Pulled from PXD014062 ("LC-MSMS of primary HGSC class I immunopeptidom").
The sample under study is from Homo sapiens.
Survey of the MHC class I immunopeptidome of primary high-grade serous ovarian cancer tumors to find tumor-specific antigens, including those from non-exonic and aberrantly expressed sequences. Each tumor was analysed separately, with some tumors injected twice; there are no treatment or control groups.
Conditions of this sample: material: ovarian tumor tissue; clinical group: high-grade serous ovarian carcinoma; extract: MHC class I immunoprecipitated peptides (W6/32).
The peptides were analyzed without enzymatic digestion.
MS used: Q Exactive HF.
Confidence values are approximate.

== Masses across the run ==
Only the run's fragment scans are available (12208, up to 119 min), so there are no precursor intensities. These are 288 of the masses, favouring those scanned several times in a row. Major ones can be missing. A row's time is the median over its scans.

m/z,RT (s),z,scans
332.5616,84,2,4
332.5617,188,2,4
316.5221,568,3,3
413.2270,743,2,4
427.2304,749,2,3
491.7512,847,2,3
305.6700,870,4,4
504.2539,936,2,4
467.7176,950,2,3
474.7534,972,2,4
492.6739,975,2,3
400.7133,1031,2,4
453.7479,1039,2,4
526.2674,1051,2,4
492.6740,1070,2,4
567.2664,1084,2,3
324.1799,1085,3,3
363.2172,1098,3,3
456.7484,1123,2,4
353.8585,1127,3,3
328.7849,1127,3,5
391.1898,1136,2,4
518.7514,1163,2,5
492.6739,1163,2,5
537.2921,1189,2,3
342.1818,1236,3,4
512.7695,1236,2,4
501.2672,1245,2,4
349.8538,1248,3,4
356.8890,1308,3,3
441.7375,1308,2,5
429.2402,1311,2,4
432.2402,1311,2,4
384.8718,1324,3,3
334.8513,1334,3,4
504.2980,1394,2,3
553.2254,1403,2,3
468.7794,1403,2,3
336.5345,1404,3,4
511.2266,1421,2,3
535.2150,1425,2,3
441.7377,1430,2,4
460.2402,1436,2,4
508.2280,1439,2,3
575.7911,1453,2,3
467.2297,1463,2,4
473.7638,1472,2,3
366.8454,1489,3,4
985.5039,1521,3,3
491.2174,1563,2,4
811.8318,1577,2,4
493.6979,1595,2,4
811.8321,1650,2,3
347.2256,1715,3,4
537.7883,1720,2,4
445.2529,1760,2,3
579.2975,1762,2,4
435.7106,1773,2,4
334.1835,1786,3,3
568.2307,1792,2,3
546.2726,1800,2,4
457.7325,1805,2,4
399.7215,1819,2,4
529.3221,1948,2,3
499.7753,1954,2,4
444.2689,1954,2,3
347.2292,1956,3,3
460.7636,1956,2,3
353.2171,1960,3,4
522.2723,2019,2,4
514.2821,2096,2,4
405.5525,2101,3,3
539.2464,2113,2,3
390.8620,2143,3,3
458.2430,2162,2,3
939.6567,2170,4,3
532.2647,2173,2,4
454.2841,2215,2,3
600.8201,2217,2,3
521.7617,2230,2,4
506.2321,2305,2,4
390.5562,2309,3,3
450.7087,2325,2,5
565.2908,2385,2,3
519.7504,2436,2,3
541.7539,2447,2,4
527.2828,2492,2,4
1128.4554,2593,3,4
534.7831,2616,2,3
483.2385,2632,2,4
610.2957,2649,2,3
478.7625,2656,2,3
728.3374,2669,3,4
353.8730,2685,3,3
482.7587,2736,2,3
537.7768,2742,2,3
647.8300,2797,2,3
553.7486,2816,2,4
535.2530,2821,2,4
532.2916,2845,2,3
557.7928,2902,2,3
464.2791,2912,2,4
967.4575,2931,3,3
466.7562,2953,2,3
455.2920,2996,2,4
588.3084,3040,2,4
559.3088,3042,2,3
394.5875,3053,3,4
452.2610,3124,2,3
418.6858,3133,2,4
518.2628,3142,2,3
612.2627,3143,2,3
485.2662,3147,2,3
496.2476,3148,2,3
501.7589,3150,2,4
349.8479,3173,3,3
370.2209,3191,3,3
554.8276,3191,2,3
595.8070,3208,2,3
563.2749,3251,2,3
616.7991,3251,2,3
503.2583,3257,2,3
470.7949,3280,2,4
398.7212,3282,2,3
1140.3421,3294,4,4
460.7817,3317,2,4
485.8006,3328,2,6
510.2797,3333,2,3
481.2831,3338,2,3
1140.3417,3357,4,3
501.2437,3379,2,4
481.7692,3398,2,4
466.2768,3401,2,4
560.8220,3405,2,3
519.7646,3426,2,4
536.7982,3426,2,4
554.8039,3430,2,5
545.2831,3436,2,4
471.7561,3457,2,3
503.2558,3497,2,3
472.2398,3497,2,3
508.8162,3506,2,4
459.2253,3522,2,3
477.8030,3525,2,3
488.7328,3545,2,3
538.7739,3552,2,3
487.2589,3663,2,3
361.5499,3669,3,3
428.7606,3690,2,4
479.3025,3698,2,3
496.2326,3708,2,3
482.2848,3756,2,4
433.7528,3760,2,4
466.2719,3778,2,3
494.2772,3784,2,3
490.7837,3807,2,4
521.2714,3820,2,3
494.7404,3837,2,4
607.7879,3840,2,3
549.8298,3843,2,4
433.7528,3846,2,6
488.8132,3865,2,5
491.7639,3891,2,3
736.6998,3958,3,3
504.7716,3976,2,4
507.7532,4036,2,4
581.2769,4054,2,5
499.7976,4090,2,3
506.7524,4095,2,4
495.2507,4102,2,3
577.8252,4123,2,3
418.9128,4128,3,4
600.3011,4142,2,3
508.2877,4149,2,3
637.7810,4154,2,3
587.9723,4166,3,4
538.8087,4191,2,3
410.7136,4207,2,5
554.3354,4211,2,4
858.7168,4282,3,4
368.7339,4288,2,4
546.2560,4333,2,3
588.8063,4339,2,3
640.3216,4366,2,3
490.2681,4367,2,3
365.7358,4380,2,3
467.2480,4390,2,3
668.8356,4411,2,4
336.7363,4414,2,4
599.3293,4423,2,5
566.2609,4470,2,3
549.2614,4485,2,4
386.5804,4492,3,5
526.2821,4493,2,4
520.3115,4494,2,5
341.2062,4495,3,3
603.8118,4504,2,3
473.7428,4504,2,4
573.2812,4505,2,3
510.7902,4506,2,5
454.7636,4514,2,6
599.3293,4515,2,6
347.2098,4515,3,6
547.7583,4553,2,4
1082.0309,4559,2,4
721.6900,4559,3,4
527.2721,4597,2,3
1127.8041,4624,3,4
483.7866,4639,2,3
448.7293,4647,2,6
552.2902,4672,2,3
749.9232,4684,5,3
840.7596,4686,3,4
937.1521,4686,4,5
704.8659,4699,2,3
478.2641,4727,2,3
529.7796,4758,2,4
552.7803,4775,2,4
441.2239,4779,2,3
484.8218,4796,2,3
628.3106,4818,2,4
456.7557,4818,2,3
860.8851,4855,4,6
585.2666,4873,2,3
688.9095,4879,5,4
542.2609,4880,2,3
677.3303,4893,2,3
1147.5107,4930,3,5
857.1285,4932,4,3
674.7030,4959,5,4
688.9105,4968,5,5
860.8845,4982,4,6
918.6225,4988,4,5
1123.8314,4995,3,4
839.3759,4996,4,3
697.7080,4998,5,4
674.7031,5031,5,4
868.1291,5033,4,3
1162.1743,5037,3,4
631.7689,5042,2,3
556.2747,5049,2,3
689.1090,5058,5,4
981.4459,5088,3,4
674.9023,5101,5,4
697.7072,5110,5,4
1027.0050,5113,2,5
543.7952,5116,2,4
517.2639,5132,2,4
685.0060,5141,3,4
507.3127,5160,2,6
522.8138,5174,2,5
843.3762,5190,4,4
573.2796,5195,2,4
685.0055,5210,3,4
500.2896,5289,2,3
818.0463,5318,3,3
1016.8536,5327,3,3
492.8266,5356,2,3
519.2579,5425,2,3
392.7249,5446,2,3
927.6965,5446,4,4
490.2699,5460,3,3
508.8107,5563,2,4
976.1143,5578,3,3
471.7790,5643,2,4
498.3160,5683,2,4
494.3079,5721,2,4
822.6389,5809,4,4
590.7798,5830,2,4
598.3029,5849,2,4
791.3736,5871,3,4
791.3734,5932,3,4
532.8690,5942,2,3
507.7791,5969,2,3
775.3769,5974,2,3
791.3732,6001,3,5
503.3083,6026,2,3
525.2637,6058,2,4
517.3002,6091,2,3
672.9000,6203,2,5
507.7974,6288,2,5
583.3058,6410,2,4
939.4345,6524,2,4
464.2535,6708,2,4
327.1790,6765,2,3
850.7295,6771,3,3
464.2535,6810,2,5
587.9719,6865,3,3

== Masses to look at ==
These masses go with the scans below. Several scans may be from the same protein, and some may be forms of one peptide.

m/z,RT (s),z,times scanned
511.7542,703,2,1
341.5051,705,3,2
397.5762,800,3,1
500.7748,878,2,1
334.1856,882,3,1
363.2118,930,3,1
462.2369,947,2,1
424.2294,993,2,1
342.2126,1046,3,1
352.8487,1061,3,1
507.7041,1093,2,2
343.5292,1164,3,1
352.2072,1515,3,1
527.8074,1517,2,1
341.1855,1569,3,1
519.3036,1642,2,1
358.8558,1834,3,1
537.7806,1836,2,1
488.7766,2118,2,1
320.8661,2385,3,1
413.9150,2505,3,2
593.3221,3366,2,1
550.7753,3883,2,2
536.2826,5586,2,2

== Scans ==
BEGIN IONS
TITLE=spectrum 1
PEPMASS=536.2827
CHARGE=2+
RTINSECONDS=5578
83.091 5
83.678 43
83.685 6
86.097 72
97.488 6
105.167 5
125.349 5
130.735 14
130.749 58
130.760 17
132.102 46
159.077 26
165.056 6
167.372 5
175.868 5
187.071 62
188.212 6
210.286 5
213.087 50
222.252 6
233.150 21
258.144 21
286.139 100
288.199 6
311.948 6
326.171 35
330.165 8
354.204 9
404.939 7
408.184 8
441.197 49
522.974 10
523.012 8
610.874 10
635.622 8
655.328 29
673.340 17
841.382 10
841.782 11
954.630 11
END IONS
Assignments: imm(L/I) = 86.10; y(1) = 132.10; a(2) = 159.08; b(2) = 187.07; PD internal = 213.09; y(2) = 233.15; a(3) = 258.14; b(3) = 286.14; LPD internal = 326.17; y(3)-H2O = 330.17; PDID internal = 441.20; y(6)-H2O = 655.33; y(6) = 673.34
Peptide call: GEVLPDIDTL (99%)

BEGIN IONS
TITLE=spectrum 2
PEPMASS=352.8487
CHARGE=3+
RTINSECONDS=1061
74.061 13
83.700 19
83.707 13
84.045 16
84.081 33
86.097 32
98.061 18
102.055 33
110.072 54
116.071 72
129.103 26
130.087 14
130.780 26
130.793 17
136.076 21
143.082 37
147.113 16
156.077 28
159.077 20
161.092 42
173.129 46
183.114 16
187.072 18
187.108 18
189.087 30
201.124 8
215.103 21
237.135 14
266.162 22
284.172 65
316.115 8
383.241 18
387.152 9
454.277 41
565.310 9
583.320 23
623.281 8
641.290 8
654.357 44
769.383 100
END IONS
Assignments: y(1)++ = 74.06; imm(E-H2O) = 84.05; imm(K-NH3) = 84.08; imm(E) = 102.06; imm(H) = 110.07; y(1)-H2O = 129.10; y(1)-NH3 = 130.09; y(1) = 147.11; DA-CO internal = 159.08; a(2) = 161.09; TV-CO internal = 173.13; TV-H2O internal = 183.11; DA internal = 187.07; VD-CO internal = 187.11; b(2) = 189.09; TV internal = 201.12; VD internal = 215.10; VH internal = 237.14; y(2)-H2O = 266.16; y(2) = 284.17; DAE internal = 316.12; y(3) = 383.24; DAEA internal = 387.15; y(4) = 454.28; y(5)-H2O = 565.31; y(5) = 583.32; y(6) = 654.36; y(7) = 769.38
Peptide call: STVDAEAVHK (99%)

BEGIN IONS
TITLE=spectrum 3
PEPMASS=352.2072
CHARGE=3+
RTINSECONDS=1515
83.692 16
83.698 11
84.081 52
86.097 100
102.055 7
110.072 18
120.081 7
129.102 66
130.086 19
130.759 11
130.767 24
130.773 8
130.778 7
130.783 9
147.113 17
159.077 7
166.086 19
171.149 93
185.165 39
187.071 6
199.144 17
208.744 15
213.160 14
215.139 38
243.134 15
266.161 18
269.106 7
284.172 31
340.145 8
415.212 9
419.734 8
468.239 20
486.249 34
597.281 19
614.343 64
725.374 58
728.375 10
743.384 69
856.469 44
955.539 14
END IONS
Assignments: imm(K-NH3) = 84.08; imm(L/I) = 86.10; imm(E) = 102.06; imm(H) = 110.07; y(1)-H2O = 129.10; y(1)-NH3 = 130.09; y(1) = 147.11; a(2) = 171.15; VL-CO internal = 185.17; b(2) = 199.14; VL internal = 213.16; LE-CO internal = 215.14; LE internal = 243.13; y(2)-H2O = 266.16; MH internal = 269.11; y(2) = 284.17; AMH internal = 340.15; y(3) = 415.21; y(7)-H2O++ = 419.73; y(4)-H2O = 468.24; y(4) = 486.25; y(5) = 614.34; y(6)-H2O = 725.37; y(6) = 743.38; y(7) = 856.47; y(8) = 955.54
Peptide call: VVLEKAMHK (99%)

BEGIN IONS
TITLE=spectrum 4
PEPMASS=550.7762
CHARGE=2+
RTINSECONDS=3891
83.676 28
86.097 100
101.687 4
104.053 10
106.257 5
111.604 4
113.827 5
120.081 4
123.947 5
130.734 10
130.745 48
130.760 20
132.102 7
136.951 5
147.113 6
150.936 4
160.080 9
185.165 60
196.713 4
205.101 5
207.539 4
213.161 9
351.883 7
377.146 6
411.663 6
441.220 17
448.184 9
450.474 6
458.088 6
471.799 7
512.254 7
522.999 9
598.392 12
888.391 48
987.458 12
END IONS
Assignments: imm(L/I) = 86.10; imm(M) = 104.05; imm(F) = 120.08; y(1) = 147.11; a(2) = 185.17; b(2) = 213.16; NDF internal = 377.15; y(3) = 441.22; NDFA internal = 448.18; y(4) = 512.25; y(7) = 888.39; y(8) = 987.46
Peptide call: IVNDFAYMK (99%)

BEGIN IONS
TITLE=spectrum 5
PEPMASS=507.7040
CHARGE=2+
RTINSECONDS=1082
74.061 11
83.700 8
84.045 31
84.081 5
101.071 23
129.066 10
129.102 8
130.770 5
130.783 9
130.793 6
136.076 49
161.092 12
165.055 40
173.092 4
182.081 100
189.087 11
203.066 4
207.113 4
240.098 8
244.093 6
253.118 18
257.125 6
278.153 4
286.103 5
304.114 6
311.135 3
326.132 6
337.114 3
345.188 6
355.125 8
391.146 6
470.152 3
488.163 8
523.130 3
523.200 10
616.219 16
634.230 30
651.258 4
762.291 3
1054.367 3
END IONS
Assignments: a(1) = 74.06; imm(Q-NH3) = 84.05; imm(Q) = 101.07; imm(Y) = 136.08; a(2) = 161.09; y(1) = 182.08; b(2) = 189.09; SD internal = 203.07; DQ internal = 244.09; y(2) = 253.12; QQ internal = 257.13; b(3)-H2O = 286.10; b(3) = 304.11; b(4) = 391.15; b(5)-H2O = 488.16; b(6)-H2O = 616.22; b(6) = 634.23; b(7) = 762.29
Peptide call: TSDSDQQAY (99%)

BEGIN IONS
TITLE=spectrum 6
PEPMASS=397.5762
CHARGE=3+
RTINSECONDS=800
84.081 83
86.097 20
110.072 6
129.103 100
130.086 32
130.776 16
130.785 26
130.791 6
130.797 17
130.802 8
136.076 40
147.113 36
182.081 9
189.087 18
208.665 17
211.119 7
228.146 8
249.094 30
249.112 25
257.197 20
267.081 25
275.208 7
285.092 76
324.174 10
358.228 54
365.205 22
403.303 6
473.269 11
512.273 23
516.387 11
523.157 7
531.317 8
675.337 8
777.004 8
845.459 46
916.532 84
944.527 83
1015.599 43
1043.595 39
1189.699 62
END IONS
Assignments: imm(K-NH3) = 84.08; imm(L/I) = 86.10; imm(H) = 110.07; y(1)-H2O = 129.10; y(1)-NH3 = 130.09; imm(Y) = 136.08; y(1) = 147.11; b(2)-NH3 = 211.12; b(2) = 228.15; y(2)-H2O = 257.20; y(2) = 275.21; b(3) = 365.21; y(3) = 403.30; b(4) = 512.27; y(4) = 516.39; b(5) = 675.34
Peptide call: ARHFYIKKK (99%)

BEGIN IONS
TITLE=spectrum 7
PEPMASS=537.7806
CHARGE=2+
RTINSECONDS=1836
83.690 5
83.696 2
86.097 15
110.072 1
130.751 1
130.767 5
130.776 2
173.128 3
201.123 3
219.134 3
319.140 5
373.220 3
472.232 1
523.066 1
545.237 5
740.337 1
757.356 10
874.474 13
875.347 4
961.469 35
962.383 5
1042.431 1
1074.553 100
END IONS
Assignments: imm(L/I) = 86.10; y(2)-H2O = 201.12; y(2) = 219.13; y(6)++ = 373.22; b(8)++ = 472.23; b(6)-NH3 = 740.34; b(6) = 757.36; y(7) = 874.47; p = 1074.55
Peptide call: AEERRDVSL (99%)

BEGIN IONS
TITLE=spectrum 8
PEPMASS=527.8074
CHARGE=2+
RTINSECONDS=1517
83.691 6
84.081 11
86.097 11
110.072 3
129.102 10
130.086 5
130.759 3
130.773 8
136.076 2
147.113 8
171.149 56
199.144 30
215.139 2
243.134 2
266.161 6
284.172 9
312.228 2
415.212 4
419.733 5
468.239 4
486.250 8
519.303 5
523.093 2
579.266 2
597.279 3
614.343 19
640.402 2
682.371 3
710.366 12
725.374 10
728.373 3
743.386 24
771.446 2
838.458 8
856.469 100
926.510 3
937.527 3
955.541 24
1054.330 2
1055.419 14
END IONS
The same neutral mass as scan 3, at another charge and at about the same time. The peaks in common include scan 3's y(1), y(2), y(3), y(4), y(5), y(6), y(7) and y(8).
Assignments: imm(K-NH3) = 84.08; imm(L/I) = 86.10; imm(H) = 110.07; y(1)-H2O = 129.10; y(1)-NH3 = 130.09; y(1) = 147.11; a(2) = 171.15; b(2) = 199.14; LE-CO internal = 215.14; LE internal = 243.13; y(2)-H2O = 266.16; y(2) = 284.17; b(3) = 312.23; y(3) = 415.21; y(7)-H2O++ = 419.73; y(4)-H2O = 468.24; y(4) = 486.25; y(5) = 614.34; b(6) = 640.40; y(6)-H2O = 725.37; y(6) = 743.39; b(7) = 771.45; y(7)-H2O = 838.46; y(7) = 856.47; y(8)-H2O = 937.53; y(8) = 955.54
Peptide call: VVLEKAMHK (99%)

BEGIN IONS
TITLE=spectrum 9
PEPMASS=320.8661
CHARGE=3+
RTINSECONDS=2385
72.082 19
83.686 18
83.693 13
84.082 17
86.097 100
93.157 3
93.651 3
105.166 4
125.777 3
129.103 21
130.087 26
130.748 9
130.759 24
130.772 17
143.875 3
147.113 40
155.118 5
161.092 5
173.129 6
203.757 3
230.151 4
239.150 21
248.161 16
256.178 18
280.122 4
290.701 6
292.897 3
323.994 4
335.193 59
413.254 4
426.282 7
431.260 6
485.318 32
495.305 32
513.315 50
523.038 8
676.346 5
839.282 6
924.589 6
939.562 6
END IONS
Assignments: imm(V) = 72.08; imm(K-NH3) = 84.08; imm(L/I) = 86.10; y(1)-H2O = 129.10; y(1)-NH3 = 130.09; y(1) = 147.11; y(2)-H2O = 230.15; b(2)-NH3 = 239.15; y(2) = 248.16; b(2) = 256.18; y(3) = 335.19; b(4) = 426.28; y(8)++ = 431.26; a(5) = 485.32; b(5)-H2O = 495.31; b(5) = 513.32
Peptide call: VRLGSLSTK (99%)

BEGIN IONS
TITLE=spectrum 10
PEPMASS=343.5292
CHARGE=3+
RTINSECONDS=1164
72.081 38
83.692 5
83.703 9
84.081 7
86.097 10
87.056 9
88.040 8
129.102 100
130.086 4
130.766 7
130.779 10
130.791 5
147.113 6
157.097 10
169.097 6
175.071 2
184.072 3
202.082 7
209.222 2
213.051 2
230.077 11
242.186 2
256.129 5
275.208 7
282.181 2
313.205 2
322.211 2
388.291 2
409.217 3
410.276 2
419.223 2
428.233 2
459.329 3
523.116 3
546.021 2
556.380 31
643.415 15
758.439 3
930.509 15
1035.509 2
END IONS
Assignments: imm(V) = 72.08; imm(K-NH3) = 84.08; imm(L/I) = 86.10; imm(N) = 87.06; imm(D) = 88.04; a(2) = 129.10; y(1)-NH3 = 130.09; y(1) = 147.11; b(2) = 157.10; PA internal = 169.10; ND-CO internal = 202.08; ND internal = 230.08; LK internal = 242.19; SPA internal = 256.13; y(2) = 275.21; PAL internal = 282.18; y(6)-H2O++ = 313.21; y(6)++ = 322.21; y(3) = 388.29; PALK internal = 410.28; y(8)-NH3++ = 428.23; y(4) = 459.33; y(5) = 556.38; y(6) = 643.42; y(7) = 758.44
Peptide call: GVNDSPALKK (99%)

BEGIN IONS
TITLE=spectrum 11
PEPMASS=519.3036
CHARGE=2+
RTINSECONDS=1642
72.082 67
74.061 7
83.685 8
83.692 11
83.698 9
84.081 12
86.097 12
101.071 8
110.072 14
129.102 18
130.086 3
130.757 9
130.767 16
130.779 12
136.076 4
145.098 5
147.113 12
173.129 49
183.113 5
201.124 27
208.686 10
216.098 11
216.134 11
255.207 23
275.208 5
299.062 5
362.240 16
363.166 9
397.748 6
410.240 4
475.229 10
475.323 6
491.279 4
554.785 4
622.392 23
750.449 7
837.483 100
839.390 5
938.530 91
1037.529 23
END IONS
Assignments: imm(V) = 72.08; imm(T) = 74.06; imm(K-NH3) = 84.08; imm(L/I) = 86.10; imm(Q) = 101.07; y(1)-H2O = 129.10; y(1)-NH3 = 130.09; y(1) = 147.11; a(2) = 173.13; b(2)-H2O = 183.11; b(2) = 201.12; SQ internal = 216.10; SK internal = 216.13; y(2) = 275.21; y(3) = 362.24; SQF internal = 363.17; y(7)-H2O++ = 410.24; y(4) = 475.32; y(5) = 622.39; y(6) = 750.45; y(7) = 837.48; y(8) = 938.53
Peptide call: VTSQFISKK (99%)

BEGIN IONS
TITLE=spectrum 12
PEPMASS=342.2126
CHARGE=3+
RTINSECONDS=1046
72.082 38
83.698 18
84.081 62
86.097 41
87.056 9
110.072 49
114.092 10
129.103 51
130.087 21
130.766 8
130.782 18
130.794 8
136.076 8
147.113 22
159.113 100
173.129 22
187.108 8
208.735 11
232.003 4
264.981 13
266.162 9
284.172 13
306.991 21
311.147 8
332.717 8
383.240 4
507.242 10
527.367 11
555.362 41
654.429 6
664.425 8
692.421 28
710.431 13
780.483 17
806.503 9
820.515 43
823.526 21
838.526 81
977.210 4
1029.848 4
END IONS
Assignments: imm(V) = 72.08; imm(K-NH3) = 84.08; imm(H) = 110.07; y(1)-H2O = 129.10; y(1)-NH3 = 130.09; y(1) = 147.11; a(2) = 159.11; b(2) = 187.11; y(2)-H2O = 266.16; y(2) = 284.17; y(3) = 383.24; y(7)-H2O = 820.52; y(7) = 838.53
Peptide call: SVTRVVVHK (85%)

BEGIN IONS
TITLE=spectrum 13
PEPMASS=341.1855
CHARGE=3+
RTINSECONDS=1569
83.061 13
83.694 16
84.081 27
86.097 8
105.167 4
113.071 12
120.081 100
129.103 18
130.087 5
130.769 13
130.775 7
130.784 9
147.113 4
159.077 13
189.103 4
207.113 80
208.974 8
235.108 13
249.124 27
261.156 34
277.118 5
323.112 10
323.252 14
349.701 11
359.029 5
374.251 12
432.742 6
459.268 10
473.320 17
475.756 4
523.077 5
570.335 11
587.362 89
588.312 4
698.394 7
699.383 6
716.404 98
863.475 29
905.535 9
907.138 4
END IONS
Assignments: imm(K-NH3) = 84.08; imm(F) = 120.08; y(1)-H2O = 129.10; y(1)-NH3 = 130.09; y(1) = 147.11; b(2) = 159.08; SF-CO internal = 207.11; SF internal = 235.11; FE-CO internal = 249.12; FE internal = 277.12; y(6)-H2O++ = 349.70; y(3) = 374.25; y(4) = 473.32; y(8)++ = 475.76; y(5)-NH3 = 570.34; y(5) = 587.36; y(6)-H2O = 698.39; y(6)-NH3 = 699.38; y(6) = 716.40; y(7) = 863.48
Peptide call: ASFENVRAK (99%)

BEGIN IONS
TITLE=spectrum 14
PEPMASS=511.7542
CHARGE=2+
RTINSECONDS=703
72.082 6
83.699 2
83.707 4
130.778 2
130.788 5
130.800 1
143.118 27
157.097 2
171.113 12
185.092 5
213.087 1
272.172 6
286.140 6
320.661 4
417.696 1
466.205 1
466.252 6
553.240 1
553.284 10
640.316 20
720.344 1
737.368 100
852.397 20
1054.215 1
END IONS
Assignments: imm(V) = 72.08; a(2) = 143.12; PS-CO internal = 157.10; b(2) = 171.11; PS internal = 185.09; DP internal = 213.09; y(2) = 272.17; b(3) = 286.14; y(6)++ = 320.66; y(8)-H2O++ = 417.70; PSSGH internal = 466.21; y(4) = 466.25; y(5) = 553.28; y(6) = 640.32; y(7)-NH3 = 720.34; y(7) = 737.37; y(8) = 852.40
Peptide call: AVDPSSGHPR (99%)

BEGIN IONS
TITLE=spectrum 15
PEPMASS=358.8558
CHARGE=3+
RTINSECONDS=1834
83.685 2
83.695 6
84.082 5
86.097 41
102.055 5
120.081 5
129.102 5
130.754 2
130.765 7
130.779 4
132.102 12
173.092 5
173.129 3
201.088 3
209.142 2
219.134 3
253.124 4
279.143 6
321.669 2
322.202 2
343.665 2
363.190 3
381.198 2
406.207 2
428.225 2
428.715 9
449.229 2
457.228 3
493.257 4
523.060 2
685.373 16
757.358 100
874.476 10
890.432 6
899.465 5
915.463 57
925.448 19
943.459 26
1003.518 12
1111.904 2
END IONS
Same neutral mass as scan 7, at another charge and at about the same time. Recurring here: that scan's b(6), y(2) and y(7).
Assignments: imm(L/I) = 86.10; imm(E) = 102.06; y(1) = 132.10; a(2) = 173.09; b(2) = 201.09; y(2) = 219.13; b(5)++ = 321.67; b(7)++ = 428.72; y(8)-H2O++ = 493.26; b(6) = 757.36; y(7) = 874.48; a(8) = 915.46; b(8)-H2O = 925.45; b(8) = 943.46; y(8) = 1003.52
Peptide call: AEERRDVSL (99%)

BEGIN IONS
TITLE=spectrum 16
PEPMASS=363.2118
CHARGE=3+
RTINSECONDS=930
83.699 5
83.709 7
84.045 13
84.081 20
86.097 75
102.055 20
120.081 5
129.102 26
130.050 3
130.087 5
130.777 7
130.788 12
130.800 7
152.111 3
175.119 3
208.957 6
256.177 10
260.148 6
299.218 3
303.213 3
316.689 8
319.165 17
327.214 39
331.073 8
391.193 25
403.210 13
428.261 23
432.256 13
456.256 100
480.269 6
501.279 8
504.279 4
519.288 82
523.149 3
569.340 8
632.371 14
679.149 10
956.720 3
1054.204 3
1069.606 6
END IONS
Assignments: imm(E-H2O) = 84.05; imm(K-NH3) = 84.08; imm(L/I) = 86.10; imm(E) = 102.06; b(2)-NH3++ = 120.08; y(1)-H2O = 129.10; y(1)-NH3 = 130.09; y(2)++ = 152.11; b(2) = 256.18; y(4)++ = 260.15; a(3) = 299.22; y(2) = 303.21; y(5)++ = 316.69; b(3) = 327.21; a(4) = 428.26; y(3) = 432.26; b(4) = 456.26; y(4)-H2O = 501.28; y(4) = 519.29; b(5) = 569.34; y(5) = 632.37
Peptide call: RVAELSERK (99%)

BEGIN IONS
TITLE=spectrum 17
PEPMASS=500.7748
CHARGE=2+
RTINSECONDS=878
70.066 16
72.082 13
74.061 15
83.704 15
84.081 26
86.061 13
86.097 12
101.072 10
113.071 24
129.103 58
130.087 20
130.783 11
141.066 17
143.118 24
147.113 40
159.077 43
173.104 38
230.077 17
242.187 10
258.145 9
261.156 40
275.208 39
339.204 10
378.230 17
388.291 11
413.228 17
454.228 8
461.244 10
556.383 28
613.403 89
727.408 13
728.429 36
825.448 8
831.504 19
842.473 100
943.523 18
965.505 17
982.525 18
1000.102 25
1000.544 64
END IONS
Assignments: imm(P) = 70.07; imm(T) = 74.06; imm(K-NH3) = 84.08; imm(L/I) = 86.10; y(1)-H2O = 129.10; y(1)-NH3 = 130.09; b(2)-H2O = 141.07; y(1) = 147.11; b(2) = 159.08; ND internal = 230.08; LK internal = 242.19; y(2) = 275.21; GPAL internal = 339.20; y(3) = 388.29; y(8)-NH3++ = 413.23; y(5) = 556.38; y(6) = 613.40; y(7) = 728.43; y(8)-NH3 = 825.45; y(8) = 842.47; y(9) = 943.52; p = 1000.54
Peptide call: GTNDGPALKK (99%)

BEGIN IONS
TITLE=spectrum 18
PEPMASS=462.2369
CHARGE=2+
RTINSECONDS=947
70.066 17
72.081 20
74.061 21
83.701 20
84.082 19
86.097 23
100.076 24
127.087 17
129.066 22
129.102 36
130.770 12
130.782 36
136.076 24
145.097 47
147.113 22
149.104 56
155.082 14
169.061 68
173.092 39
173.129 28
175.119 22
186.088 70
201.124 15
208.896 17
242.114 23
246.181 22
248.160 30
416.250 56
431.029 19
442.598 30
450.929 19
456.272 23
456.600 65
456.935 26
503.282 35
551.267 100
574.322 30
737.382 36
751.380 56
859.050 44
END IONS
Assignments: imm(T) = 74.06; imm(K-NH3) = 84.08; imm(L/I) = 86.10; y(1)-H2O = 129.10; a(2) = 145.10; y(1) = 147.11; b(2)-H2O = 155.08; b(2) = 173.09; b(3)-H2O = 242.11; y(2) = 248.16; y(5) = 551.27; y(7) = 751.38
Peptide call: ATSISSETK (99%)

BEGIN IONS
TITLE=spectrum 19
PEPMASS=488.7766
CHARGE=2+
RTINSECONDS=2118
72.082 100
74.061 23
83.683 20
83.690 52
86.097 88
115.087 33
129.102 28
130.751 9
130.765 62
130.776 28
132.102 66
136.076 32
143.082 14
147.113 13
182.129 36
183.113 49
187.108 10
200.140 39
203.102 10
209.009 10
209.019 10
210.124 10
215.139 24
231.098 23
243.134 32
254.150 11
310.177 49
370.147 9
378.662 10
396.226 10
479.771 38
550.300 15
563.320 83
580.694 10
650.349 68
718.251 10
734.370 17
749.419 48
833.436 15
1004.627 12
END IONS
Assignments: imm(V) = 72.08; y(1)-H2O = 129.10; imm(Y) = 136.08; y(1) = 147.11; VS internal = 187.11; a(2) = 200.14; b(2)-H2O = 210.12; PGV internal = 254.15; y(2) = 310.18; b(4)-H2O = 396.23; p-H2O++ = 479.77; b(6)-H2O = 550.30; y(5) = 563.32; y(6) = 650.35; y(7) = 749.42
Peptide call: QVVSPGVYK (99%)

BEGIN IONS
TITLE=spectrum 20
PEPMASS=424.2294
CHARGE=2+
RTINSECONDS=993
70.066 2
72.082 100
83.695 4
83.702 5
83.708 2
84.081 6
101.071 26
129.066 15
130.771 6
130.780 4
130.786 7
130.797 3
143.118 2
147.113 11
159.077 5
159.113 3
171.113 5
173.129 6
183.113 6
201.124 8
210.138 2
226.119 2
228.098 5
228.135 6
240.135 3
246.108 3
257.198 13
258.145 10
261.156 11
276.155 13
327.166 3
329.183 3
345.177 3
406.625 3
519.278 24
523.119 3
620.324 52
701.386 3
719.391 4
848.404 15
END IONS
Assignments: imm(V) = 72.08; imm(K-NH3) = 84.08; a(2) = 101.07; b(2) = 129.07; AV-CO internal = 143.12; y(1) = 147.11; TG internal = 159.08; AV internal = 171.11; VT-CO internal = 173.13; VT-H2O internal = 183.11; VT internal = 201.12; TGS-H2O internal = 228.10; b(3) = 228.14; TGS internal = 246.11; y(2)-H2O = 258.15; y(2) = 276.16; b(4) = 329.18; VTGS internal = 345.18; y(5) = 519.28; y(6) = 620.32; y(7)-H2O = 701.39; y(7) = 719.39
Peptide call: GAVTGSVEK (99%)

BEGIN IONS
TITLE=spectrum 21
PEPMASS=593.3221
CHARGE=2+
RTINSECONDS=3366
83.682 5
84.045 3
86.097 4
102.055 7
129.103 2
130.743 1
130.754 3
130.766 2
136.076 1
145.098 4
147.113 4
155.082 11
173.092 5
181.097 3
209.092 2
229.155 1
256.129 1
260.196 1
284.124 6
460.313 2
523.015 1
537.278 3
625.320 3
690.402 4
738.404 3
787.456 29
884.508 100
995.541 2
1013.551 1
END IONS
Assignments: imm(E-H2O) = 84.05; imm(L/I) = 86.10; imm(E) = 102.06; y(1)-H2O = 129.10; a(2) = 145.10; y(1) = 147.11; b(2)-H2O = 155.08; b(2) = 173.09; y(2) = 260.20; b(3)-H2O = 284.12; y(4) = 460.31; PPTESL internal = 625.32; y(6) = 690.40; y(7) = 787.46; y(8) = 884.51; y(9)-H2O = 995.54; y(9) = 1013.55
Peptide call: ATEPPTESLLK (99%)

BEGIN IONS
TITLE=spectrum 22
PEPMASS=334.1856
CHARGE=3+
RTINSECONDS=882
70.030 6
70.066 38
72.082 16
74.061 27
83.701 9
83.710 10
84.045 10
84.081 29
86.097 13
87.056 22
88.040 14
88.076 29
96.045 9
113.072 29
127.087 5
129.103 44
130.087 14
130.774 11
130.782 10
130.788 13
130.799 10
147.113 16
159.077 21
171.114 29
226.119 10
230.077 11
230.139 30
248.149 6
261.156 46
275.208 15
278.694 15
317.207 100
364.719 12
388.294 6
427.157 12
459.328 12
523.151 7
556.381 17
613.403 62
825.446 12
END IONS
The same neutral mass as scan 17, in a different charge state and at about the same time. The peaks in common include that scan's b(2), y(1), y(2), y(3), y(5) and y(6).
Assignments: imm(P) = 70.07; y(1)++ = 74.06; imm(K-NH3) = 84.08; imm(L/I) = 86.10; imm(N) = 87.06; imm(D) = 88.04; y(1)-H2O = 129.10; y(1)-NH3 = 130.09; y(1) = 147.11; b(2) = 159.08; GPA internal = 226.12; y(2) = 275.21; y(5)++ = 278.69; y(7)++ = 364.72; y(3) = 388.29; b(5)-H2O = 427.16; y(4) = 459.33; y(5) = 556.38; y(6) = 613.40; y(8)-NH3 = 825.45
Peptide call: GTNDGPALKK (99%)

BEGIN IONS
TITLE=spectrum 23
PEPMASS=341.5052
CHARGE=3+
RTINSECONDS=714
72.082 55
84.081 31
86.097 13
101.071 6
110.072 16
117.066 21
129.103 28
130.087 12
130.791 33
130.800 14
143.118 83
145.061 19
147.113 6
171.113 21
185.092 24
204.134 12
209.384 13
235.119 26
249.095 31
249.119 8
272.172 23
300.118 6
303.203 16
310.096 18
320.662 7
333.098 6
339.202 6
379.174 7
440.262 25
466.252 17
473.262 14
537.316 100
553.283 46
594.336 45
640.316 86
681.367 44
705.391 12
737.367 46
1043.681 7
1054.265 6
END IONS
Same neutral mass as scan 14, at another charge and at about the same time. Recurring here: that scan's b(2), y(2), y(4), y(5), y(6), y(6)++ and y(7).
Assignments: imm(V) = 72.08; imm(H) = 110.07; a(2) = 143.12; b(2) = 171.11; y(2) = 272.17; DPS internal = 300.12; y(6)++ = 320.66; SGHP internal = 379.17; y(4) = 466.25; y(5) = 553.28; y(6) = 640.32; y(7) = 737.37
Peptide call: AVDPSSGHPR (99%)

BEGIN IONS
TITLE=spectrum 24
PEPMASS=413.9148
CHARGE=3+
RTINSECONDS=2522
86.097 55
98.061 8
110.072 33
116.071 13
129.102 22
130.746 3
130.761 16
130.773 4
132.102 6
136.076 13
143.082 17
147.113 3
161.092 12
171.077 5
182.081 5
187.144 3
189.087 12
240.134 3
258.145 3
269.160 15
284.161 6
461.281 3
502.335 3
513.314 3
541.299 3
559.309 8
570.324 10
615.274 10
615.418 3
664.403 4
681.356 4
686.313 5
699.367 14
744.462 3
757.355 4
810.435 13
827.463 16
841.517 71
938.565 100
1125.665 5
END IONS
Assignments: imm(L/I) = 86.10; y(1)-H2O = 129.10; y(1) = 147.11; a(2) = 161.09; b(2)-H2O = 171.08; b(2) = 189.09; y(2)-NH3 = 258.15; b(3)-H2O = 284.16; y(4) = 502.34; y(5) = 615.42; PPELVK internal = 664.40; y(6) = 744.46; y(7) = 841.52; y(8) = 938.57
Peptide call: STIPPELVKQK (99%)

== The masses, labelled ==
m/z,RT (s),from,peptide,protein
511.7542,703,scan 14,AVDPSSGHPR,CFAP97
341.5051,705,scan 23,AVDPSSGHPR,CFAP97
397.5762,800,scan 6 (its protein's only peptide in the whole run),ARHFYIKKK,SAMD9 (rests on one peptide)
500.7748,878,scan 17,GTNDGPALKK,ATP2B4 (or a close relative)
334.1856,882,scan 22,GTNDGPALKK,ATP2B4 (or a close relative)
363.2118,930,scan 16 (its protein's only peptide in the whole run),RVAELSERK,CHSY3 (rests on one peptide)
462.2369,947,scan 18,ATSISSETK,MSH6
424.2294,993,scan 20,GAVTGSVEK,PLIN2
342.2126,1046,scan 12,SVTRVVVHK,EPB41L2
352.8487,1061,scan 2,STVDAEAVHK,MSH6
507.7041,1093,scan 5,TSDSDQQAY,OPTN
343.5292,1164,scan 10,GVNDSPALKK,ATP1A1 (or a close relative)
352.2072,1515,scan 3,VVLEKAMHK,RIN2
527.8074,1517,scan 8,VVLEKAMHK,RIN2
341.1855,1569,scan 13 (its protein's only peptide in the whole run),ASFENVRAK,RAC1 (or a close relative) (rests on one peptide)
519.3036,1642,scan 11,VTSQFISKK,INPPL1
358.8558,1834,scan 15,AEERRDVSL,MSH6
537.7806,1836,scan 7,AEERRDVSL,MSH6
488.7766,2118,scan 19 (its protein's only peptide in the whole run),QVVSPGVYK,CIMAP1B (rests on one peptide)
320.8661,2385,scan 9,VRLGSLSTK,PLIN2
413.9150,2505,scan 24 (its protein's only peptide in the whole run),STIPPELVKQK,RIOK2 (rests on one peptide)
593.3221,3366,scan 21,ATEPPTESLLK,ATP2B4
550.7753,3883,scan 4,IVNDFAYMK,TMED10
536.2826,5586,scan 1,GEVLPDIDTL,OPTN

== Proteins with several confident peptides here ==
- Scans 1 and 5: 2 peptides of Optineurin (OPTN, Q96CV9). These scans cover residues 525-533 and 559-568 of its 577 residues.
- Scans 2, 7, 15 and 18: 3 peptides of DNA mismatch repair protein Msh6 (MSH6, P52701). These scans cover residues 326-334, 1021-1029 and 1343-1352 of its 1360 residues.
- Scans 9 and 20: 2 peptides of Perilipin-2 (PLIN2, Q99541). These scans cover residues 143-151 and 218-226 of its 437 residues.
- Scans 17, 21 and 22: 2 peptides of Plasma membrane calcium-transporting ATPase 4 (ATP2B4, P23634). These scans cover residues 786-795 and 891-901 of its 1241 residues. 1 of the peptides could also come from a close relative.